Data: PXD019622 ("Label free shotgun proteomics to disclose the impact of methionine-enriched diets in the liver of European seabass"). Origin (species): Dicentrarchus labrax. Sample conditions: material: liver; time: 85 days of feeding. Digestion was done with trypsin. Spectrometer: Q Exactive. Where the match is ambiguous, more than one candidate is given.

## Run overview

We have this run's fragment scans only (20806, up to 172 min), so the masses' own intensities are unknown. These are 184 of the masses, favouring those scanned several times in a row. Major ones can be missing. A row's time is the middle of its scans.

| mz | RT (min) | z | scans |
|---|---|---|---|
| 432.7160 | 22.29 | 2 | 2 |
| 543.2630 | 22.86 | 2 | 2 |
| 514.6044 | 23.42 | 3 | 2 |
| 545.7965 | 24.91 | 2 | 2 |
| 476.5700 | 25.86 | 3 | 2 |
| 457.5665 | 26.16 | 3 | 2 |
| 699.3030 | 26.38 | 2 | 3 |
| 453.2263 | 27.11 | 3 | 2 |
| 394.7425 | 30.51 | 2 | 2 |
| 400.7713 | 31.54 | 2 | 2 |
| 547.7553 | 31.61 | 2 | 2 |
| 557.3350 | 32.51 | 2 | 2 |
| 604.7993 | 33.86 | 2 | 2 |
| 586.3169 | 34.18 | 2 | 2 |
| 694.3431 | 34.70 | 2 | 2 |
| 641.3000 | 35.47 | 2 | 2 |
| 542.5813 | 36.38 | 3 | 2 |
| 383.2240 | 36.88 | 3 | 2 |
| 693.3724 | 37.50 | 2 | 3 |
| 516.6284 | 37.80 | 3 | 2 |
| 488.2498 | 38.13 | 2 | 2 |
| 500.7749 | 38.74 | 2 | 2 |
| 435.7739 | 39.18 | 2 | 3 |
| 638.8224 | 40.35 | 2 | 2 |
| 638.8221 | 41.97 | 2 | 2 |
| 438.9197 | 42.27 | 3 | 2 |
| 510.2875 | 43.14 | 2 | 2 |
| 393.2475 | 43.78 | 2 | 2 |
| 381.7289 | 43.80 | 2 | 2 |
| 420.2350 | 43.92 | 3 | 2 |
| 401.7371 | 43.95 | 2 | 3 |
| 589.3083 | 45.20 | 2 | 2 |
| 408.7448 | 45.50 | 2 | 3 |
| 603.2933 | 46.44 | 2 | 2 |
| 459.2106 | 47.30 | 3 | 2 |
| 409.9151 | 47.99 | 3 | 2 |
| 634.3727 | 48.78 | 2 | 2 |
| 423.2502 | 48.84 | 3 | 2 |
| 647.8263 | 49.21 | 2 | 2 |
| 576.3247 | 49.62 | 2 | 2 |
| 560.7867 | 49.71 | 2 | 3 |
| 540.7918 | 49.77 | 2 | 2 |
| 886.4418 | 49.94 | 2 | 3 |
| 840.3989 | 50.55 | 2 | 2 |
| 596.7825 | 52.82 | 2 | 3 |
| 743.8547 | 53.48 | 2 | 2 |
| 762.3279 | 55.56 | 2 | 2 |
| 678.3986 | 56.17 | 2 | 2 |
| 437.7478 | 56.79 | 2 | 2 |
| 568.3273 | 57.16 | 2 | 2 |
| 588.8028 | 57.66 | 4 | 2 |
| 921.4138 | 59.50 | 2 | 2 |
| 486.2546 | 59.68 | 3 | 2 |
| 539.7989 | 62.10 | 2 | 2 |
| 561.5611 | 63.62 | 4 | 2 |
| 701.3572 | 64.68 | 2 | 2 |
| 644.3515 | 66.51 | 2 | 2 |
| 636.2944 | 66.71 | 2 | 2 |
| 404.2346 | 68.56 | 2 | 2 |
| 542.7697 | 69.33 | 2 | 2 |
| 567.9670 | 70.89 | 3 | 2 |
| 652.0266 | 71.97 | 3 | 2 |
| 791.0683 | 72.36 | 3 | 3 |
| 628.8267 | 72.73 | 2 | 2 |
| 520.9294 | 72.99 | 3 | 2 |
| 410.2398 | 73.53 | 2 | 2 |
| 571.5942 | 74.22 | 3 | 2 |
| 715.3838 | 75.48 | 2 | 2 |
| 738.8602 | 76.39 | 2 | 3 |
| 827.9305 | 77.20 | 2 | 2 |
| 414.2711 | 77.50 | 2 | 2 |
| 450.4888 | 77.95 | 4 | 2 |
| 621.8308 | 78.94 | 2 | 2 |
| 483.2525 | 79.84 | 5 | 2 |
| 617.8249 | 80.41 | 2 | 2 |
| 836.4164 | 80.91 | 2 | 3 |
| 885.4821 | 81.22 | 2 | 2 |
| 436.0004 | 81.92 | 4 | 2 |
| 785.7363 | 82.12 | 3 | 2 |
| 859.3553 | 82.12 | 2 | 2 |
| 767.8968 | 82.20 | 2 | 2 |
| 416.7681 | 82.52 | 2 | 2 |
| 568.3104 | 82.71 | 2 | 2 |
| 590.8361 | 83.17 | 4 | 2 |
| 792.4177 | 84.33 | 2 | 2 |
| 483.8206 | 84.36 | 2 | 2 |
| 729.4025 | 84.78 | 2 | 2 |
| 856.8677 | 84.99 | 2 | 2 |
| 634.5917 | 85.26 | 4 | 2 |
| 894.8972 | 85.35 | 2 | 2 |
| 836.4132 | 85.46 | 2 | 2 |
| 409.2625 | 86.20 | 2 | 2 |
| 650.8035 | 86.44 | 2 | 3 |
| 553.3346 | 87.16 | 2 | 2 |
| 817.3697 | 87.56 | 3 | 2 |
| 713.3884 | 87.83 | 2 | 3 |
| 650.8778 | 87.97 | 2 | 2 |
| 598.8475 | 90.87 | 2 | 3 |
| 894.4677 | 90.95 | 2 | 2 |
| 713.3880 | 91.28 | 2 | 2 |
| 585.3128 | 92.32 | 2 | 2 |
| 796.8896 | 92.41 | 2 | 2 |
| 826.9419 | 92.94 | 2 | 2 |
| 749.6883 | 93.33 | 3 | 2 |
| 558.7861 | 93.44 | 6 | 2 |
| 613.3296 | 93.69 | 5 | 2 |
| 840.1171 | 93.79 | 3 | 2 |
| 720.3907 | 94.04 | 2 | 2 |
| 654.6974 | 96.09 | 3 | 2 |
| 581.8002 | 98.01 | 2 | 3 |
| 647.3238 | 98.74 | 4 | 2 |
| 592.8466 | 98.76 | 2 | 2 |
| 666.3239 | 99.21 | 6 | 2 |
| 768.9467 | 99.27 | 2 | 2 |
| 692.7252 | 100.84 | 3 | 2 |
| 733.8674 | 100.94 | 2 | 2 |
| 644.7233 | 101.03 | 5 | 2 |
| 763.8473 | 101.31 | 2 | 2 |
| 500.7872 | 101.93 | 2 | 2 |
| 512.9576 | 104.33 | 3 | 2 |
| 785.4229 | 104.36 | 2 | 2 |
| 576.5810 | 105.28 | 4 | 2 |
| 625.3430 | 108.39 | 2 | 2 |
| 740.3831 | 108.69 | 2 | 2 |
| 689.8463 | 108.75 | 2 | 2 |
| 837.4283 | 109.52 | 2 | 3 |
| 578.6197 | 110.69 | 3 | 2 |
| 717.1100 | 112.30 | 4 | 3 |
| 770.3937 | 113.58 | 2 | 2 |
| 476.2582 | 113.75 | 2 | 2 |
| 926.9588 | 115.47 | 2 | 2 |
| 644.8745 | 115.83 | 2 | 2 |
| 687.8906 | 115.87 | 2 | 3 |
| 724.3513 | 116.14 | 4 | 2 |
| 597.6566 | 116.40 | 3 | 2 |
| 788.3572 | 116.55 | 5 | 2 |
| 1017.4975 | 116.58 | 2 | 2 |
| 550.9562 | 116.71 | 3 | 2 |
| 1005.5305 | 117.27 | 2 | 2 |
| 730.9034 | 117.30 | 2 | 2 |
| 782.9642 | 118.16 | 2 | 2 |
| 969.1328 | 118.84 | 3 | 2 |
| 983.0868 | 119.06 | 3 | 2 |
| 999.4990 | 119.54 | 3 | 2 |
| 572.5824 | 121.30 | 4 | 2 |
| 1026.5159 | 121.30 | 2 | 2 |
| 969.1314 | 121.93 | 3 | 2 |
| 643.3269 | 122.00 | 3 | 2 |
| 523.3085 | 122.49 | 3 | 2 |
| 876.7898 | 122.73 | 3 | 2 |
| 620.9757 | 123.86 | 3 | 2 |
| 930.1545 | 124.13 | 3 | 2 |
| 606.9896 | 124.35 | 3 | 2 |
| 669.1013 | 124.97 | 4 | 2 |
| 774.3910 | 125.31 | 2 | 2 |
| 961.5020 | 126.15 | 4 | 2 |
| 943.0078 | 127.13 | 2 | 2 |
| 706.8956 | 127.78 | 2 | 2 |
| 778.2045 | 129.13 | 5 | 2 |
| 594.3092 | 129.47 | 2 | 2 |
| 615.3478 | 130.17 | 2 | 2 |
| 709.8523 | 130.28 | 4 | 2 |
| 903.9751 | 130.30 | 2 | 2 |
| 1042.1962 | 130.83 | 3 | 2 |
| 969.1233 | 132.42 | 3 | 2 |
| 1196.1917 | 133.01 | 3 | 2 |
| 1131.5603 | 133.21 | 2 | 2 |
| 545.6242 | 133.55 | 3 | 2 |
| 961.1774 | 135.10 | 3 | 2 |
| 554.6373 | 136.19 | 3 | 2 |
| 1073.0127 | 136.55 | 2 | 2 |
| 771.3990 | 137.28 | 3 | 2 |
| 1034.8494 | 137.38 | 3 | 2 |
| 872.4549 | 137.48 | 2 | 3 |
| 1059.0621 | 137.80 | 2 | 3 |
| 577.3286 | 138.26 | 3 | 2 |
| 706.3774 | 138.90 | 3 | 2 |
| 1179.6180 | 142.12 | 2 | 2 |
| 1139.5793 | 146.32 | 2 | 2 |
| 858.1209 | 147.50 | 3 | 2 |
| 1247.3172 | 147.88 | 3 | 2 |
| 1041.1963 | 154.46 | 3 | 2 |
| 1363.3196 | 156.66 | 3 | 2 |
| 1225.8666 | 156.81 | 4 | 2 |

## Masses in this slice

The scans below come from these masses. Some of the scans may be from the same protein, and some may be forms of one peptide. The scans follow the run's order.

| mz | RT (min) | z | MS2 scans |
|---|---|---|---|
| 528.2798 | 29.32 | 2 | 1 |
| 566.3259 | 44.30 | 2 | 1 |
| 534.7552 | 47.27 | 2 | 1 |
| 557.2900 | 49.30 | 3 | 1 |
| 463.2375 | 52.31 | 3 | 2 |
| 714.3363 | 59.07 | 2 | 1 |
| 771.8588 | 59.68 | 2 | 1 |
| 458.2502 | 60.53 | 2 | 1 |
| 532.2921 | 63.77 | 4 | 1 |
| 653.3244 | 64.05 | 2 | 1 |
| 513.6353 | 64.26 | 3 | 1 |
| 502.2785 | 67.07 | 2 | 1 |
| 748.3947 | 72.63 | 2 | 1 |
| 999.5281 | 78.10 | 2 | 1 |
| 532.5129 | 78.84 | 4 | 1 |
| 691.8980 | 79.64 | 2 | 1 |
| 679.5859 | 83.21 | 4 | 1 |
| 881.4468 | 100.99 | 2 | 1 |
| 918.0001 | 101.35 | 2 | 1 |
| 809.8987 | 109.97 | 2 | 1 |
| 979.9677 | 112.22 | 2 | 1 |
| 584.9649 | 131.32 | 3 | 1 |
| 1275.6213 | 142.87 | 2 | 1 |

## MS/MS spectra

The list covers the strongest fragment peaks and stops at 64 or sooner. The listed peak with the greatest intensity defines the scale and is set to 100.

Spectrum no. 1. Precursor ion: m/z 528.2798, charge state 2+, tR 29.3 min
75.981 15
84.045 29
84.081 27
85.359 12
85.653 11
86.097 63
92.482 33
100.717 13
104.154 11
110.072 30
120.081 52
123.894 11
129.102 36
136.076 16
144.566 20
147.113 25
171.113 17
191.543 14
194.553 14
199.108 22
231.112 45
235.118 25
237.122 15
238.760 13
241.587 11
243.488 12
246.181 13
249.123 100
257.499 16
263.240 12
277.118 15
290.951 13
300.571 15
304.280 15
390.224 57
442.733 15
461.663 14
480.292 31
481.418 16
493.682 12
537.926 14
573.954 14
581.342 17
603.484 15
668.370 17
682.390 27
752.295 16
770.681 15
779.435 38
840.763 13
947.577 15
Top candidate: EFPTTPHVK (0.99)
Identified fragments:
- imm. E-H2O, 84.045
- imm. K-NH3, 84.081
- imm. H, 110.072
- imm. F, 120.081
- y1-H2O, 129.102
- y1, 147.113
- y2, 246.181
- a2, 249.123
- b2, 277.118
- y7++, 390.224
- y4, 480.292
- y5, 581.342
- y6, 682.390
- y7, 779.435

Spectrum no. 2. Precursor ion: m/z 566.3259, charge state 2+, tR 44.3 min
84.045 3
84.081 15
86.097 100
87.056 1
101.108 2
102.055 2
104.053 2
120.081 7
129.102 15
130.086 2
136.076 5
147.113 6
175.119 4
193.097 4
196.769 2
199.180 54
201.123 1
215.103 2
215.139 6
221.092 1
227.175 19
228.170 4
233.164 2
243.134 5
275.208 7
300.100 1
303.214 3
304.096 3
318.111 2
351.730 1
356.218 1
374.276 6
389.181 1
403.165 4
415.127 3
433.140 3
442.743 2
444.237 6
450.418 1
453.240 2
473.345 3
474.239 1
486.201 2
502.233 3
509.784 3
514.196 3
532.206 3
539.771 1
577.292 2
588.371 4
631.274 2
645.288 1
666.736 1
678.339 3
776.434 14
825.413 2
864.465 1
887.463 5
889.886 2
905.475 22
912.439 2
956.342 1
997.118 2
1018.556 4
Top candidate: ILEGMDVVKK (0.99)
Identified fragments:
- imm. E-H2O, 84.045
- imm. K-NH3, 84.081
- imm. L/I, 86.097
- imm. K, 101.108
- imm. E, 102.055
- imm. M, 104.053
- y1-H2O, 129.102
- y1-NH3, 130.086
- y1, 147.113
- a2, 199.180
- internal DV, 215.103
- internal LE-CO, 215.139
- b2, 227.175
- internal VK, 228.170
- internal LE, 243.134
- y2, 275.208
- internal EGM-H2O, 300.100
- internal GMD, 304.096
- internal EGM, 318.111
- b3, 356.218
- y3, 374.276
- internal GMDV, 403.165
- internal EGMD, 433.140
- y8-H2O++, 444.237
- y8++, 453.240
- y4, 473.345
- y9++, 509.784
- y5, 588.371
- y7, 776.434
- y8-H2O, 887.463
- y8, 905.475
- y9, 1018.556

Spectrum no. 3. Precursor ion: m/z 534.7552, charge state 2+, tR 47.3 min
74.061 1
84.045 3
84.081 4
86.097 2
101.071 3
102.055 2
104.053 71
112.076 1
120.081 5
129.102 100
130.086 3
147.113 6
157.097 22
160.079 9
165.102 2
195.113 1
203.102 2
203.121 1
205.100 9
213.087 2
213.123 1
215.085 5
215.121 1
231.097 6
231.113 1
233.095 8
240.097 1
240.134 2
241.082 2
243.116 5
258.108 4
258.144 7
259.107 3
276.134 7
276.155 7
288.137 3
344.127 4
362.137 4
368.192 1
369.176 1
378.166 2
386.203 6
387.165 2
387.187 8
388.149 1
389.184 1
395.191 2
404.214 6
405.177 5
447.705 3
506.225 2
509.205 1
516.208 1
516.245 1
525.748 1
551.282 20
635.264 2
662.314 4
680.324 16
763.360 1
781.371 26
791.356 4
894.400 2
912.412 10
Top candidate: GVMTEFQEK (0.99)
Identified fragments:
- imm. T, 74.061
- imm. E-H2O, 84.045
- imm. K-NH3, 84.081
- imm. Q, 101.071
- imm. E, 102.055
- imm. M, 104.053
- imm. F, 120.081
- a2, 129.102
- y1-NH3, 130.086
- y1, 147.113
- b2, 157.097
- internal TE-CO, 203.102
- internal MT-CO, 205.100
- internal TE-H2O, 213.087
- internal MT-H2O, 215.085
- internal TE, 231.097
- internal MT, 233.095
- internal QE-H2O, 240.097
- internal QE, 258.108
- y2-H2O, 258.144
- internal FQ, 276.134
- y2, 276.155
- b3, 288.137
- internal MTE-H2O, 344.127
- internal MTE, 362.137
- internal TEF, 378.166
- y3-H2O, 386.203
- internal EFQ-H2O, 387.165
- y3-NH3, 387.187
- b4, 389.184
- y3, 404.214
- internal EFQ, 405.177
- y7-H2O++, 447.705
- internal TEFQ, 506.225
- internal MTEF, 509.205
- prec-H2O++, 525.748
- y4, 551.282
- y5-H2O, 662.314
- y5, 680.324
- y6-H2O, 763.360
- y6, 781.371
- y7-H2O, 894.400
- y7, 912.412

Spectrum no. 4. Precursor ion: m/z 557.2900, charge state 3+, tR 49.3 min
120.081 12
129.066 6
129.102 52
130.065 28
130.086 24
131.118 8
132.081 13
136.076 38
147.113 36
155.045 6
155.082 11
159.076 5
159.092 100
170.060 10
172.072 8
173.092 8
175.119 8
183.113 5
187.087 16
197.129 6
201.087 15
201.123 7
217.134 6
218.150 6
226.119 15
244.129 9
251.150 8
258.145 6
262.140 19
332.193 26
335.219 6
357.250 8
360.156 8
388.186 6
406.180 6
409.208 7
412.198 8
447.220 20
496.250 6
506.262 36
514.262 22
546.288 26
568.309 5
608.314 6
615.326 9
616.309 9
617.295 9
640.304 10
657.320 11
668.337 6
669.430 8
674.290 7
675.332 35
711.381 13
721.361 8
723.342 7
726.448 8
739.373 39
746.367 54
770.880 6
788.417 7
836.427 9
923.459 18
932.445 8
Top candidate: IQRPPEDSIQPFDK (0.90)
Identified fragments:
- imm. F, 120.081
- y1-H2O, 129.102
- y1-NH3, 130.086
- y1, 147.113
- y2-H2O, 244.129
- y2, 262.140
- internal PFD, 360.156
- y3, 409.208
- y4, 506.262
- y5-H2O, 616.309
- y5-NH3, 617.295
- b7, 836.427
- b8, 923.459
- y8-NH3, 932.445
Likely co-fragmented peptide: GNDKVPGAWAEVDGQK, 3+, precursor 557.61. Ions: b2 172.072, y3 332.193, y4 447.220, b5 514.262, y5 546.288, b7 668.337, y6 675.332, b8 739.373, y7 746.367

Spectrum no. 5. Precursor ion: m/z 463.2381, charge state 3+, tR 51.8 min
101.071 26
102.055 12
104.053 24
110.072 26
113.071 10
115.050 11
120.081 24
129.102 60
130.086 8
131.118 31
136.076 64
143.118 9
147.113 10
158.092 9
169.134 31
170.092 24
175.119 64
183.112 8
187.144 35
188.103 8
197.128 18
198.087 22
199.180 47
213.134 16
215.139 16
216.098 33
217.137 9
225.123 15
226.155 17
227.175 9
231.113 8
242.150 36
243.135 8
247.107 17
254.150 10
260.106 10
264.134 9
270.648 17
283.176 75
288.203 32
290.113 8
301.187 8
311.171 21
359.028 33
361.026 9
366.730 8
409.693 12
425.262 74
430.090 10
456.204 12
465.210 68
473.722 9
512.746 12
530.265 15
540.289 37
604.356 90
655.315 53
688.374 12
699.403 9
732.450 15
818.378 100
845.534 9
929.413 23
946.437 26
Top candidate: GGTLIQYDDHLR (0.99)
Identified fragments:
- imm. Q, 101.071
- imm. H, 110.072
- b2, 115.050
- imm. Y, 136.076
- y1-NH3, 158.092
- y1, 175.119
- internal TL-CO, 187.144
- a3, 188.103
- internal TL-H2O, 197.128
- b3-H2O, 198.087
- internal LI-CO, 199.180
- y3++, 213.134
- internal TL, 215.139
- b3, 216.098
- internal LI, 227.175
- internal IQ, 242.150
- y4++, 270.648
- y2, 288.203
- b4-H2O, 311.171
- y6++, 409.693
- y3, 425.262
- y7-NH3++, 465.210
- y7++, 473.722
- y8++, 530.265
- y4, 540.289
- y5, 655.315
- y6, 818.378
- y7-NH3, 929.413
- y7, 946.437

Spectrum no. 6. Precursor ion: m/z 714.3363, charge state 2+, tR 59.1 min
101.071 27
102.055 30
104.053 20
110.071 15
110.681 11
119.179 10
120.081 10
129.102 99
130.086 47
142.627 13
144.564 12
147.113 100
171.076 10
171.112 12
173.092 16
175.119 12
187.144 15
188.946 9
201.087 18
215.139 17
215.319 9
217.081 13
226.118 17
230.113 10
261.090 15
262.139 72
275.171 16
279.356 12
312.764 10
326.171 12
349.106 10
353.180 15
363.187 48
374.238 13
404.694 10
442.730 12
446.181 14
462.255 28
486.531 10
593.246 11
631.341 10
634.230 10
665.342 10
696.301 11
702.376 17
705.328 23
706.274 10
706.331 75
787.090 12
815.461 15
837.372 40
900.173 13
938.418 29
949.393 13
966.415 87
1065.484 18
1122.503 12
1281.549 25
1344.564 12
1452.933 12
Top candidate: RC[Carbamidomethyl]EFIMEVTDK (0.99)
Identified fragments:
- imm. E, 102.055
- imm. M, 104.053
- imm. F, 120.081
- y1-H2O, 129.102
- y1-NH3, 130.086
- y1, 147.113
- internal TD, 217.081
- internal ME, 261.090
- y2, 262.139
- y3, 363.187
- b3, 446.181
- y4, 462.255
- b4, 593.246
- prec-H2O++, 705.328
- b5, 706.331
- b6, 837.372
- a7, 938.418
- b7-NH3, 949.393
- b7, 966.415
- b8, 1065.484
- b10, 1281.549

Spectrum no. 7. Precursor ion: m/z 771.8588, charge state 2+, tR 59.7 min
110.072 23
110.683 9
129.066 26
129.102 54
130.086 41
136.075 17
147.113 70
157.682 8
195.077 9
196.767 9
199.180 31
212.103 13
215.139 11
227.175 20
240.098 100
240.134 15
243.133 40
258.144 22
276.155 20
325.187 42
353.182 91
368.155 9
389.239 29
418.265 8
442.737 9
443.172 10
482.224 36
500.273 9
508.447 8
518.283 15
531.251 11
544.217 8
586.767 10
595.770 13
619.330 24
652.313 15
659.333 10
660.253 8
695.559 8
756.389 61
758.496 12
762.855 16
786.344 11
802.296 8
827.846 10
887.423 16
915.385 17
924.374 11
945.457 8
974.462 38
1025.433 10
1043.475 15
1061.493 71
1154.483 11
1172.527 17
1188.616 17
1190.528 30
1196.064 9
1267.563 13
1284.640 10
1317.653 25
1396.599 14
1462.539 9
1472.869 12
Top candidate: [Gln->pyro-Glu]-QQLESSMHTELEK (0.99)
Identified fragments:
- imm. H, 110.072
- y1-H2O, 129.102
- y1-NH3, 130.086
- y1, 147.113
- a2, 212.103
- internal LE-CO, 215.139
- b2, 240.098
- internal LE, 243.133
- y2-H2O, 258.144
- y2, 276.155
- a3, 325.187
- b3, 353.182
- internal HTE, 368.155
- y3, 389.239
- internal SSMH, 443.172
- b4, 482.224
- y4-H2O, 500.273
- y4, 518.283
- y9++, 531.251
- y10-H2O++, 586.767
- y10++, 595.770
- y5, 619.330
- y11++, 652.313
- y6, 756.389
- prec-H2O++, 762.855
- y7, 887.423
- y8, 974.462
- b9, 1025.433
- y9-H2O, 1043.475
- y9, 1061.493
- b10, 1154.483
- y10-H2O, 1172.527
- y10, 1190.528
- b11, 1267.563
- b12, 1396.599

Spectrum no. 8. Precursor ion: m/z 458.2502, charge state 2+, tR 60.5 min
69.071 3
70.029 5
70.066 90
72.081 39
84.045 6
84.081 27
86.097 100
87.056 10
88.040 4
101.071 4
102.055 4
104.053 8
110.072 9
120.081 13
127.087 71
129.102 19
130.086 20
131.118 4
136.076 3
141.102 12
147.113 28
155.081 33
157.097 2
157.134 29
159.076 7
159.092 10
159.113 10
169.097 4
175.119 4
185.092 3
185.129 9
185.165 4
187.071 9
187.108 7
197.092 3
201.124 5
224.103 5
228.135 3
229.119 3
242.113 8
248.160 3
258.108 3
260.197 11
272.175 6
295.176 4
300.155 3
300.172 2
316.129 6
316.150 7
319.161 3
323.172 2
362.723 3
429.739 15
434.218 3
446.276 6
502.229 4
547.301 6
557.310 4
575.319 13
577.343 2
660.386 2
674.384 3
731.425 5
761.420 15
Top candidate: GPSVEWIK (0.99)
Identified fragments:
- imm. P, 70.066
- imm. V, 72.081
- imm. E-H2O, 84.045
- imm. K-NH3, 84.081
- imm. L/I, 86.097
- imm. E, 102.055
- a2, 127.087
- y1-H2O, 129.102
- y1-NH3, 130.086
- y1, 147.113
- b2, 155.081
- internal PS-CO, 157.097
- imm. W, 159.092
- internal SV-CO, 159.113
- internal SV-H2O, 169.097
- internal PS, 185.092
- internal SV, 187.108
- internal VE-CO, 201.124
- b3-H2O, 224.103
- internal VE, 229.119
- b3, 242.113
- y2, 260.197
- internal WI-CO, 272.175
- internal WI, 300.172
- internal EW, 316.129
- internal SVE, 316.150
- b4-H2O, 323.172
- y7++, 429.739
- y3, 446.276
- internal SVEW, 502.229
- y4-H2O, 557.310
- y4, 575.319
- y5, 674.384
- y6, 761.420

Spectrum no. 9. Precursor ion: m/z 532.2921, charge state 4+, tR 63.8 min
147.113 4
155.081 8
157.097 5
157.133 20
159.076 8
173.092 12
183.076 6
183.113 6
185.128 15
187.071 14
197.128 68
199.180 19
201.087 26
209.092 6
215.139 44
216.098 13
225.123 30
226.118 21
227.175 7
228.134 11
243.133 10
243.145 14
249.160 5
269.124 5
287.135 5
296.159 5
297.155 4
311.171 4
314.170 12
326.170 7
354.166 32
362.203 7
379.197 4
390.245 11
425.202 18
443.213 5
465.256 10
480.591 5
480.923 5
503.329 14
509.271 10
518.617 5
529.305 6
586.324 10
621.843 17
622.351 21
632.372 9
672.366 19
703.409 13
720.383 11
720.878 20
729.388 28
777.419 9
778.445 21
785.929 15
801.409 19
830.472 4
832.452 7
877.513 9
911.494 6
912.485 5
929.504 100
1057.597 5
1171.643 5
Top candidate: ELEALLNTANKPEAEISRK (0.99)
Identified fragments:
- y1, 147.113
- internal TA-H2O, 155.081
- internal AL-CO, 157.133
- internal TA, 173.092
- internal EA-H2O, 183.076
- internal AL, 185.128
- internal LL-CO, 199.180
- internal EA, 201.087
- a2, 215.139
- internal NT, 216.098
- b2-H2O, 225.123
- internal LL, 227.175
- internal LN, 228.134
- b2, 243.133
- internal NK, 243.145
- internal NTA-H2O, 269.124
- internal NTA, 287.135
- internal LEA-H2O, 296.159
- internal LEA, 314.170
- b3-H2O, 354.166
- y3, 390.245
- b4-H2O, 425.202
- b4, 443.213
- y8++, 465.256
- y4, 503.329
- y9++, 529.305
- y10++, 586.324
- y11++, 621.843
- y5, 632.372
- y12++, 672.366
- y6, 703.409
- y13-H2O++, 720.383
- y13-NH3++, 720.878
- y13++, 729.388
- y14-NH3++, 777.419
- y14++, 785.929
- y7, 832.452
- y8-H2O, 911.494
- y8, 929.504
- y9, 1057.597
- y10, 1171.643

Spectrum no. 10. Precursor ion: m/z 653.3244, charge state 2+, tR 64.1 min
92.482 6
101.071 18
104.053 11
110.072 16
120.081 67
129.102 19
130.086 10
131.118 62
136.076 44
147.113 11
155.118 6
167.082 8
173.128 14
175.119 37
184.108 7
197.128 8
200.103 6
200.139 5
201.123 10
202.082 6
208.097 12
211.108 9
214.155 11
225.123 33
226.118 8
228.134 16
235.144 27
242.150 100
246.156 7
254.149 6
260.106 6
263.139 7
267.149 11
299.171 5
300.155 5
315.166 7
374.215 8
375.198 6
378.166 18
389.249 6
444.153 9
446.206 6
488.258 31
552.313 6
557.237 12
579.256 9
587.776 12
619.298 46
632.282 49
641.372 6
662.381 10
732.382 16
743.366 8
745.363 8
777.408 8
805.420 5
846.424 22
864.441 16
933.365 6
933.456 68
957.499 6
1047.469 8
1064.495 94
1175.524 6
Top candidate: not identified

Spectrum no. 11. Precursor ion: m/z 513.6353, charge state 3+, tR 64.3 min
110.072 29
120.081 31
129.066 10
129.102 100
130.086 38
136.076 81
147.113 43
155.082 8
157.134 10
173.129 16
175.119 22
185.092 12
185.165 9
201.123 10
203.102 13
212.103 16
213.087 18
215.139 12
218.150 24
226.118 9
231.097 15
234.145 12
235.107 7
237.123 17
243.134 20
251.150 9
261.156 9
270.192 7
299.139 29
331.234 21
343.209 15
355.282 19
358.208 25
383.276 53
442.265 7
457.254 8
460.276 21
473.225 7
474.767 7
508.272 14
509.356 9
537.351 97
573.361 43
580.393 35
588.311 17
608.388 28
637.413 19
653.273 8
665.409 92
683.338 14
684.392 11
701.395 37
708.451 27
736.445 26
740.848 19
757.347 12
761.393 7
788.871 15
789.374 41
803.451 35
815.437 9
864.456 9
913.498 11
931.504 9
Top candidate: RLIPGAGATEIELAK (0.99)
Identified fragments:
- internal GA, 129.066
- y1-H2O, 129.102
- y1-NH3, 130.086
- y1, 147.113
- internal PG, 155.082
- y2-NH3, 201.123
- internal TE-CO, 203.102
- internal TE-H2O, 213.087
- internal EI-CO, 215.139
- y2, 218.150
- internal PGA, 226.118
- internal TE, 231.097
- internal EI, 243.134
- b2, 270.192
- y3, 331.234
- a3, 355.282
- b3, 383.276
- y4-H2O, 442.265
- y9-H2O++, 457.254
- y4, 460.276
- internal TEIE, 473.225
- b10-H2O++, 474.767
- a5, 509.356
- b5, 537.351
- y5, 573.361
- a6, 580.393
- b6, 608.388
- a7, 637.413
- b7, 665.409
- y6-H2O, 684.392
- a8, 708.451
- b8, 736.445
- y7, 803.451
- y9-H2O, 913.498
- y9, 931.504

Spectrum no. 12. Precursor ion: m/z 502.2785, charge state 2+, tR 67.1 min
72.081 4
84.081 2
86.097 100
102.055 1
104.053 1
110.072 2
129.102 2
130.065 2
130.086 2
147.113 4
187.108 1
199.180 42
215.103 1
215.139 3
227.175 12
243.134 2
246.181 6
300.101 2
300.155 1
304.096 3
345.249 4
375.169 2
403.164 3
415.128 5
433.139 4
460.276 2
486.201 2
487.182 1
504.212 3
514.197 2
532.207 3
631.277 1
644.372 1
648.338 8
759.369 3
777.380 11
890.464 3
Relative to scan 2, the neutral mass is about 128.09 Da lighter. The peaks in common include that scan's b2 and y1. Moved by the same mass: scan 2's y3 to 246.181 (y2 here), y4 to 345.249 (y3 here), y5 to 460.276 (y4 here), y7 to 648.338 (y6 here), y8 to 777.380 (y7 here).
Top candidate: ILEGMDVVK (0.99)
Identified fragments:
- imm. V, 72.081
- imm. K-NH3, 84.081
- imm. L/I, 86.097
- imm. E, 102.055
- imm. M, 104.053
- y1-H2O, 129.102
- y1-NH3, 130.086
- y1, 147.113
- internal DV-CO, 187.108
- a2, 199.180
- internal DV, 215.103
- internal LE-CO, 215.139
- b2, 227.175
- internal LE, 243.134
- y2, 246.181
- internal LEG, 300.155
- internal GMD, 304.096
- y3, 345.249
- internal GMDV, 403.164
- internal EGMD, 433.139
- y4, 460.276
- y6, 648.338
- y7-H2O, 759.369
- y7, 777.380
- y8, 890.464

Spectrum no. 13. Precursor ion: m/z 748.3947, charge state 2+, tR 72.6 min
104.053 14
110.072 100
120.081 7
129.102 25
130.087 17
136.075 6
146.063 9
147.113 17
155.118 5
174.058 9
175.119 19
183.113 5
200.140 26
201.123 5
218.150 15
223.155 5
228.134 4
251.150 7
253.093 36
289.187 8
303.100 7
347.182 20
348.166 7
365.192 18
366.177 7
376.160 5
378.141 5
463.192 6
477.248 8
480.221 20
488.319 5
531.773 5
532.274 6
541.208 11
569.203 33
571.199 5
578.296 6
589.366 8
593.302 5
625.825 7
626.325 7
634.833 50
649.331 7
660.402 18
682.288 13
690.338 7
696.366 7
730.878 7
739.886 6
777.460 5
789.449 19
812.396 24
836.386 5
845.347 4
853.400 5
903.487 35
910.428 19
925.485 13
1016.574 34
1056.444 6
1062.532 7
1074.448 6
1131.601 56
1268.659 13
Top candidate: NLHDLNEATSLIR (0.99)
Identified fragments:
- imm. H, 110.072
- y1, 175.119
- internal SL-H2O, 183.113
- a2, 200.140
- internal SL, 201.123
- internal LH-CO, 223.155
- b2, 228.134
- internal LH, 251.150
- internal HD, 253.093
- b3-H2O, 347.182
- b3-NH3, 348.166
- b3, 365.192
- internal LHD, 366.177
- b4-NH3, 463.192
- b4, 480.221
- y4, 488.319
- y5, 589.366
- b5, 593.302
- y11-H2O++, 625.825
- y11-NH3++, 626.325
- y11++, 634.833
- y6, 660.402
- prec-NH3++, 739.886
- y7, 789.449
- b7, 836.386
- y8, 903.487
- y9, 1016.574
- y10, 1131.601
- y11, 1268.659

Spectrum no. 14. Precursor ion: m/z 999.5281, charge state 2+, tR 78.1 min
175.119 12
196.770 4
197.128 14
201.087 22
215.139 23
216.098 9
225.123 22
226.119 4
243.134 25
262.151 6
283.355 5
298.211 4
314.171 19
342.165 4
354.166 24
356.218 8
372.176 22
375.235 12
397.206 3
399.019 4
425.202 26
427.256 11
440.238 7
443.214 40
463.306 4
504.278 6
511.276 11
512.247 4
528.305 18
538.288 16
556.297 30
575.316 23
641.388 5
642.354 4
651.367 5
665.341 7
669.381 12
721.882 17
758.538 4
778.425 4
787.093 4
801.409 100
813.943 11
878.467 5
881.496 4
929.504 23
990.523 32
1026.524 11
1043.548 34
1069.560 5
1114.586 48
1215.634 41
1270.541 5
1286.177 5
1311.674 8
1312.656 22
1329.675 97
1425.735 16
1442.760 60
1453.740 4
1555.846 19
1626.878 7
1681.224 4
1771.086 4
Against scan 9, the neutral mass is about 128.10 Da lighter. Recurring here: that scan's b2 and b4. Moved by the same mass: scan 9's y3 to 262.151 (y2 here), y4 to 375.235 (y3 here), y5 to 504.278 (y4 here), y6 to 575.316 (y5 here), y8 to 801.409 (y7 here).
Top candidate: ELEALLNTANKPEAEISR (0.99)
Identified fragments:
- y1, 175.119
- internal EA, 201.087
- a2, 215.139
- internal NT, 216.098
- b2-H2O, 225.123
- b2, 243.134
- y2, 262.151
- internal ALL, 298.211
- internal LEA, 314.171
- b3-H2O, 354.166
- b3, 372.176
- y3, 375.235
- b4-H2O, 425.202
- internal LEAL, 427.256
- b4, 443.214
- y4, 504.278
- a5, 528.305
- b5-H2O, 538.288
- b5, 556.297
- y5, 575.316
- a6, 641.388
- b6-H2O, 651.367
- y12++, 665.341
- b6, 669.381
- y13++, 721.882
- y14++, 778.425
- y7, 801.409
- y15++, 813.943
- y16++, 878.467
- y8, 929.504
- prec-H2O++, 990.523
- y9-NH3, 1026.524
- y9, 1043.548
- b10, 1069.560
- y10, 1114.586
- y11, 1215.634
- y12-H2O, 1311.674
- y12-NH3, 1312.656
- y12, 1329.675
- y13-NH3, 1425.735
- y13, 1442.760
- y14, 1555.846
- y15, 1626.878

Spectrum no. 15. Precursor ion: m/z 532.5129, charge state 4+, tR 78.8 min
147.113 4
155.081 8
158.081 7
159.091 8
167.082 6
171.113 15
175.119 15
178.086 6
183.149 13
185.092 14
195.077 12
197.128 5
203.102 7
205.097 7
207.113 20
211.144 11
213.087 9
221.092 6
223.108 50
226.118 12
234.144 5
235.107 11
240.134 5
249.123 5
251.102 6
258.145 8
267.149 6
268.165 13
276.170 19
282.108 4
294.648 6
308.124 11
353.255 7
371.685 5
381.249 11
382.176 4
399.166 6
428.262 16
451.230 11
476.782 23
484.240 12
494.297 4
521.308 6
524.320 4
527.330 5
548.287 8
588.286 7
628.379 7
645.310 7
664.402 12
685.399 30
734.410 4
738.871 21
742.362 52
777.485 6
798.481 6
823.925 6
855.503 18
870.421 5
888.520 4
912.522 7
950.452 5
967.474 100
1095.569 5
Top candidate: ETSYGLSFFKPQPGHFER (0.99)
Identified fragments:
- y1, 175.119
- a2, 203.102
- b2-H2O, 213.087
- y3++, 226.118
- internal GLS-H2O, 240.134
- internal GLS, 258.145
- y4++, 294.648
- internal SYG, 308.124
- y6++, 371.685
- internal SFF, 382.176
- y3, 451.230
- y8++, 484.240
- y9++, 548.287
- y4, 588.286
- y5, 645.310
- y12++, 738.871
- y6, 742.362
- y14++, 823.925
- y7, 870.421
- y8-NH3, 950.452
- y8, 967.474
- y9, 1095.569

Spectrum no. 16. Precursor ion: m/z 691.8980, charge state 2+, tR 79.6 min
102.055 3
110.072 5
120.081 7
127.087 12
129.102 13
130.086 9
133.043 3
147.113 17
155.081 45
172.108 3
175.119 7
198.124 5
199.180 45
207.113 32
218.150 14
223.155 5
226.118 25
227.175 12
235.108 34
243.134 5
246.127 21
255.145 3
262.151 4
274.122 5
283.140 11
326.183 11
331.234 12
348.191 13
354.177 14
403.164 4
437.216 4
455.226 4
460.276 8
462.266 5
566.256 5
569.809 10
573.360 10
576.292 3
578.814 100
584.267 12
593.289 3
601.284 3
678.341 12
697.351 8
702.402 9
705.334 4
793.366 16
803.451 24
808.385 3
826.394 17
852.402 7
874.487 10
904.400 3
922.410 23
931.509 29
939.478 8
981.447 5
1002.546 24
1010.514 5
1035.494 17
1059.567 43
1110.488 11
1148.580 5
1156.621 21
Compared with scan 11, this peptide measures about 156.10 Da lighter. The peaks in common include scan 11's y1, y2, y3, y4, y5, y7 and y9. Shifted by that mass: scan 11's b3 to 227.175 (b2 here).
Top candidate: LIPGAGATEIELAK (0.99)
Identified fragments:
- imm. E, 102.055
- internal PG-CO, 127.087
- y1-H2O, 129.102
- y1-NH3, 130.086
- y1, 147.113
- internal PG, 155.081
- a2, 199.180
- y2, 218.150
- internal PGA, 226.118
- b2, 227.175
- internal EI, 243.134
- internal PGAG, 283.140
- y3, 331.234
- internal PGAGA, 354.177
- internal PGAGAT, 455.226
- y4, 460.276
- y12-H2O++, 569.809
- y5, 573.360
- y12++, 578.814
- y6, 702.402
- y7, 803.451
- y8, 874.487
- y9, 931.509
- y10, 1002.546
- y11, 1059.567
- y12, 1156.621

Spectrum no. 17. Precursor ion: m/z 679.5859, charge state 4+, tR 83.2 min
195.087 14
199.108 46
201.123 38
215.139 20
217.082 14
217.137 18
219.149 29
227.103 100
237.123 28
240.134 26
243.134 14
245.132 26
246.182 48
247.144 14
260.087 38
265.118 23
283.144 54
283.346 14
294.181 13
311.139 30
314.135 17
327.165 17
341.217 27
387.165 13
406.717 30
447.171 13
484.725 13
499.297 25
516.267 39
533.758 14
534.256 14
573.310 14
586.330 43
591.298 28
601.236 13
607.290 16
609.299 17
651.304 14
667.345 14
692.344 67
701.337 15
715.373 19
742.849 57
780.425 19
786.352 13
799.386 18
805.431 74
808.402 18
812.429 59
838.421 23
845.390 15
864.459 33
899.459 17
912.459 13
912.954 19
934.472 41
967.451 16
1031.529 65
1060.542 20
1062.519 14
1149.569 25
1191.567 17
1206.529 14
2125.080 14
Top candidate: KDTSNHFHVFVGDLSPEITTEDVK (0.90)
Identified fragments:
- b2-NH3, 227.103
- y2, 246.182
- b5-NH3++, 265.118
- internal SPE, 314.135
- b3-H2O, 327.165
- internal TTED, 447.171
- y9++, 516.267
- b9++, 533.758
- b9++ isotope, 534.256
- y5, 591.298
- b10++, 607.290
- y6, 692.344
- b13++, 742.849
- b14++, 799.386
- y7, 805.431
- y8, 934.472
- y9, 1031.529

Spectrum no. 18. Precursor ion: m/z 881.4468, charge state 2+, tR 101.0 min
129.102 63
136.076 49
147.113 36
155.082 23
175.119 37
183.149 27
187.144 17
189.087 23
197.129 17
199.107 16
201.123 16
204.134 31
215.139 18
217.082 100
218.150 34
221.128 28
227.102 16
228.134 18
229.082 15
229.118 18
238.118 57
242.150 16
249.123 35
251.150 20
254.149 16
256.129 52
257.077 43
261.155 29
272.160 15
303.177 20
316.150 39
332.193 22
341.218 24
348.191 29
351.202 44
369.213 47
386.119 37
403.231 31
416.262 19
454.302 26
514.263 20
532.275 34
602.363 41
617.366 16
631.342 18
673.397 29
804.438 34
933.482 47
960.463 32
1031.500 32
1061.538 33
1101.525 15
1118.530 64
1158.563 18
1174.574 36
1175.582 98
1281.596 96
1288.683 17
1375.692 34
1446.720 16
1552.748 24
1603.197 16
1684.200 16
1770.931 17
Top candidate: SEVASLNQEMASVIQR (0.99)
Identified fragments:
- y1, 175.119
- a2, 189.087
- b2, 217.082
- internal ASL-H2O, 254.149
- internal ASL, 272.160
- y2, 303.177
- b3, 316.150
- internal VIQ, 341.218
- y3, 416.262
- y5, 602.363
- y6, 673.397
- y7, 804.438
- y8, 933.482
- y9, 1061.538
- y10-NH3, 1158.563
- y10, 1175.582
- y12, 1375.692

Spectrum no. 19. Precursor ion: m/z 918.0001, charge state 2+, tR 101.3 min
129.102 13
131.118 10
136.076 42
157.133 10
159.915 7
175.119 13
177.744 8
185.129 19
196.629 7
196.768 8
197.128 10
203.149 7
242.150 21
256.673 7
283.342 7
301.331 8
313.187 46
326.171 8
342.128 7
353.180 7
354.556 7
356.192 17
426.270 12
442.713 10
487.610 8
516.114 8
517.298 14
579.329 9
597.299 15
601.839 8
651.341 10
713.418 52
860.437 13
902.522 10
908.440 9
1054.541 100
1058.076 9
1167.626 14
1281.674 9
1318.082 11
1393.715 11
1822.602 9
Top candidate: ALQIQNIPEDPVEQLK (0.99)
Identified fragments:
- y1-H2O, 129.102
- a2, 157.133
- b2, 185.129
- internal PV, 197.128
- internal LQ, 242.150
- b3, 313.187
- internal PVE, 326.171
- internal PED, 342.128
- internal IQN, 356.192
- b4, 426.270
- y4, 517.298
- b6-NH3, 651.341
- y6, 713.418
- y9, 1054.541
- y10, 1167.626
- y11, 1281.674

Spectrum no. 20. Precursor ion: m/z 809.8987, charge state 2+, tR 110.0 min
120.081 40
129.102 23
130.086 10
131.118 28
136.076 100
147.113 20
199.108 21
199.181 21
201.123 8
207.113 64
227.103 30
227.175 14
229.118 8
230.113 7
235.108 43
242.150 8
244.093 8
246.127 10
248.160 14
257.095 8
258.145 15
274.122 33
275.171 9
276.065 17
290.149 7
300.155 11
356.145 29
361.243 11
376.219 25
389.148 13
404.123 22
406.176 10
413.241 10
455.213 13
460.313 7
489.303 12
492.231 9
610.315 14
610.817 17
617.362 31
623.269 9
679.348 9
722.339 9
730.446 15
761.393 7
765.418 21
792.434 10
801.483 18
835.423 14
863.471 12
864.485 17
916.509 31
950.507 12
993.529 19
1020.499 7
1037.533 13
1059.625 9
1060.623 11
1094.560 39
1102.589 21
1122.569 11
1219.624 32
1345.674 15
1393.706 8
Top candidate: IC[Carbamidomethyl]DQWDALGALTQK (0.99)
Identified fragments:
- y1-H2O, 129.102
- y1-NH3, 130.086
- y1, 147.113
- internal ALG, 242.150
- a2, 246.127
- y2-NH3, 258.145
- b2, 274.122
- y2, 275.171
- internal DAL, 300.155
- y3, 376.219
- b3, 389.148
- internal C[Carbamidomethyl]DQ, 404.123
- y4, 489.303
- y6, 617.362
- y7, 730.446
- y8, 801.483
- y9, 916.509
- y10, 1102.589
- y12, 1345.674

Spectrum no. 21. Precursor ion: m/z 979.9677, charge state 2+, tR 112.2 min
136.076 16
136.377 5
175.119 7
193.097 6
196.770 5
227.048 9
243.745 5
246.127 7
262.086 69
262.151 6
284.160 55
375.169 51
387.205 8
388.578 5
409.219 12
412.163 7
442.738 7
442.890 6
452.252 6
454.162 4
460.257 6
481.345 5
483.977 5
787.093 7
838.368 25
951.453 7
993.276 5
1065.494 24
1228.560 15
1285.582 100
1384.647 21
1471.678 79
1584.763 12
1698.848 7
Top candidate: TC[Carbamidomethyl]LISVGYNLGENEFSR (0.99)
Identified fragments:
- imm. Y, 136.076
- y1, 175.119
- b2, 262.086
- y2, 262.151
- b3, 375.169
- internal C[Carbamidomethyl]LI, 387.205
- y3, 409.219
- y7, 838.368
- y8, 951.453
- y9, 1065.494
- y10, 1228.560
- y11, 1285.582
- y12, 1384.647
- y13, 1471.678
- y14, 1584.763

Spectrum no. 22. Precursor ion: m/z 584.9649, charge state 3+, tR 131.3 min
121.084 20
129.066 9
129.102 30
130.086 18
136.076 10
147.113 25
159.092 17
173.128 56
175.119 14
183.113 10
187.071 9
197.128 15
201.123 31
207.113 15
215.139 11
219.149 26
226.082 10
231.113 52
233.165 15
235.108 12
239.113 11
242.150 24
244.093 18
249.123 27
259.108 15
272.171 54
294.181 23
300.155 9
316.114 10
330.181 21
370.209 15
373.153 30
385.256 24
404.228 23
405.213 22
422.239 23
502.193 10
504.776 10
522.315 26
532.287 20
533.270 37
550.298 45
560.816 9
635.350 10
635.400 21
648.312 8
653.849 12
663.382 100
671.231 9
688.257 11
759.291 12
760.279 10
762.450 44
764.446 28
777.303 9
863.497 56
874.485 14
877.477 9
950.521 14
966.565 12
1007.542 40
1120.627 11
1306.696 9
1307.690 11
Top candidate: EFNEEGALTVLQQFK (0.99)
Identified fragments:
- y1-H2O, 129.102
- y1-NH3, 130.086
- y1, 147.113
- internal GAL, 242.150
- a2, 249.123
- b2-H2O, 259.108
- y2, 294.181
- internal EEG, 316.114
- internal LQQ, 370.209
- b3-H2O, 373.153
- y3-H2O, 404.228
- y3-NH3, 405.213
- y3, 422.239
- b4-H2O, 502.193
- y4-H2O, 532.287
- y4-NH3, 533.270
- y4, 550.298
- y5, 663.382
- b6-H2O, 688.257
- b7-H2O, 759.291
- b7-NH3, 760.279
- y6, 762.450
- b7, 777.303
- y7, 863.497

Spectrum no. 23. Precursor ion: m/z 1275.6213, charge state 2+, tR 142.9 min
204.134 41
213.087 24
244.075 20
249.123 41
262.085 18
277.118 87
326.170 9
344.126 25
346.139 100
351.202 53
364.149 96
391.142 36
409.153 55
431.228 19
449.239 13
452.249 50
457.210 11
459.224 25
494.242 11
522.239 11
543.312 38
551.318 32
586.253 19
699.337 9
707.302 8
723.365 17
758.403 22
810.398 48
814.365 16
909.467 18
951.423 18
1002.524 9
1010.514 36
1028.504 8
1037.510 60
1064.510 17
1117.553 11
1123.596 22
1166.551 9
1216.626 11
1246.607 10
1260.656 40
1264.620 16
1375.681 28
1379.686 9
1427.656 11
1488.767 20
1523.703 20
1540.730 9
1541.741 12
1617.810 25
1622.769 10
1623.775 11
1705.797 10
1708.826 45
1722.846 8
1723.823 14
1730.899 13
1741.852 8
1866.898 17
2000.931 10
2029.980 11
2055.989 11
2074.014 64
Top candidate: FESIPDMLELDHLTVSGDVTFGK (0.99)
Identified fragments:
- y2, 204.134
- internal PD, 213.087
- a2, 249.123
- b2, 277.118
- internal IPD, 326.170
- internal PDM, 344.126
- b3-H2O, 346.139
- y3, 351.202
- b3, 364.149
- y4, 452.249
- internal IPDM, 457.210
- b4-H2O, 459.224
- y5, 551.318
- internal PDMLE, 586.253
- internal PDMLEL, 699.337
- y7, 723.365
- y8, 810.398
- y9, 909.467
- y10, 1010.514
- y19-H2O++, 1028.504
- y19++, 1037.510
- y11, 1123.596
- y12, 1260.656
- y13, 1375.681
- b12, 1427.656
- y14, 1488.767
- b13, 1540.730
- b13 isotope, 1541.741
- y15, 1617.810
- b14-H2O, 1623.775
- b15-H2O, 1722.846
- y16, 1730.899
- b17-H2O, 1866.898
- y19-H2O, 2055.989
- y19, 2074.014

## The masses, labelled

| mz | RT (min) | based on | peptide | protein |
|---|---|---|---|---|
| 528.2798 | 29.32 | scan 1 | EFPTTPHVK | UTP--glucose-1-phosphate uridylyltransferase (A0A8P4GLJ1) |
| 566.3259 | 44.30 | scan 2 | ILEGMDVVKK | ppib |
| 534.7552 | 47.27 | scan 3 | GVMTEFQEK | UTP--glucose-1-phosphate uridylyltransferase (A0A8P4GLJ1) |
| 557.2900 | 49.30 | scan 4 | IQRPPEDSIQPFDK | a variant or close relative of UTP--glucose-1-phosphate uridylyltransferase (A0A8P4GLJ1) |
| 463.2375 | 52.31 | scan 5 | GGTLIQYDDHLR | UTP--glucose-1-phosphate uridylyltransferase (A0A8P4GLJ1) |
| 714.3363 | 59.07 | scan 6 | RC[Carbamidomethyl]EFIMEVTDK | UTP--glucose-1-phosphate uridylyltransferase (A0A8P4GLJ1) |
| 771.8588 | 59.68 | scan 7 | [Gln->pyro-Glu]-QQLESSMHTELEK | a variant or close relative of UTP--glucose-1-phosphate uridylyltransferase (A0A8P4GLJ1) |
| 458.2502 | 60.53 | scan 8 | GPSVEWIK | a variant or close relative of UTP--glucose-1-phosphate uridylyltransferase (A0A8P4GLJ1) |
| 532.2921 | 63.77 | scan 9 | ELEALLNTANKPEAEISRK | UTP--glucose-1-phosphate uridylyltransferase (A0A8P4GLJ1) |
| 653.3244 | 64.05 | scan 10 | unknown | - |
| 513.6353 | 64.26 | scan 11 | RLIPGAGATEIELAK | cct8 |
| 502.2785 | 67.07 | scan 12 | ILEGMDVVK | ppib |
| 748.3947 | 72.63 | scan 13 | NLHDLNEATSLIR | cct8 |
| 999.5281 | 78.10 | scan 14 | ELEALLNTANKPEAEISR | UTP--glucose-1-phosphate uridylyltransferase (A0A8P4GLJ1) |
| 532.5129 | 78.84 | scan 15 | ETSYGLSFFKPQPGHFER | POTRA domain-containing protein (A0A8C4DSE8) |
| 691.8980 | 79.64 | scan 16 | LIPGAGATEIELAK | cct8 |
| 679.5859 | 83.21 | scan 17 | KDTSNHFHVFVGDLSPEITTEDVK | Cytotoxic granule associated RNA binding protein TIA1 (A0A8C4E7I9) |
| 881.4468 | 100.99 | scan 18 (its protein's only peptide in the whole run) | SEVASLNQEMASVIQR | golga5 (rests on one peptide) |
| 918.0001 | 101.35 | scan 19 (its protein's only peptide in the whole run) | ALQIQNIPEDPVEQLK | Threonine synthase like 1 (A0A8C4HX15) (rests on one peptide) |
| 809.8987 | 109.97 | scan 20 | IC[Carbamidomethyl]DQWDALGALTQK | Actinin, alpha 1 (A0A8C4GJX6) |
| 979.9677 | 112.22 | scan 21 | TC[Carbamidomethyl]LISVGYNLGENEFSR | Actinin, alpha 1 (A0A8C4GJX6) |
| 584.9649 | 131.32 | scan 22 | EFNEEGALTVLQQFK | RRM domain-containing protein (A0A8C4DVD7) |
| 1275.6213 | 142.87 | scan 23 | FESIPDMLELDHLTVSGDVTFGK | UTP--glucose-1-phosphate uridylyltransferase (A0A8P4GLJ1) |

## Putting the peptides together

- Scans 1, 3, 4, 5, 6, 7, 8, 9, 14 and 23: 10 peptides of UTP--glucose-1-phosphate uridylyltransferase (LOC127355046, A0A8P4GLJ1) or of its close relatives.
- Scans 2 and 12: 2 peptides of Peptidyl-prolyl cis-trans isomerase (ppib, A0A8P4KK39). These scans cover residues 172-181 of its 216 residues.
- Scans 11, 13 and 16: 3 peptides of T-complex protein 1 subunit theta (cct8, A0A8C4F819). These scans cover residues 199-211 and 453-467 of its 592 residues.
- Scans 20 and 21: 2 peptides of Actinin, alpha 1 (A0A8C4GJX6). These scans cover residues 480-493 and 801-817 of its 915 residues.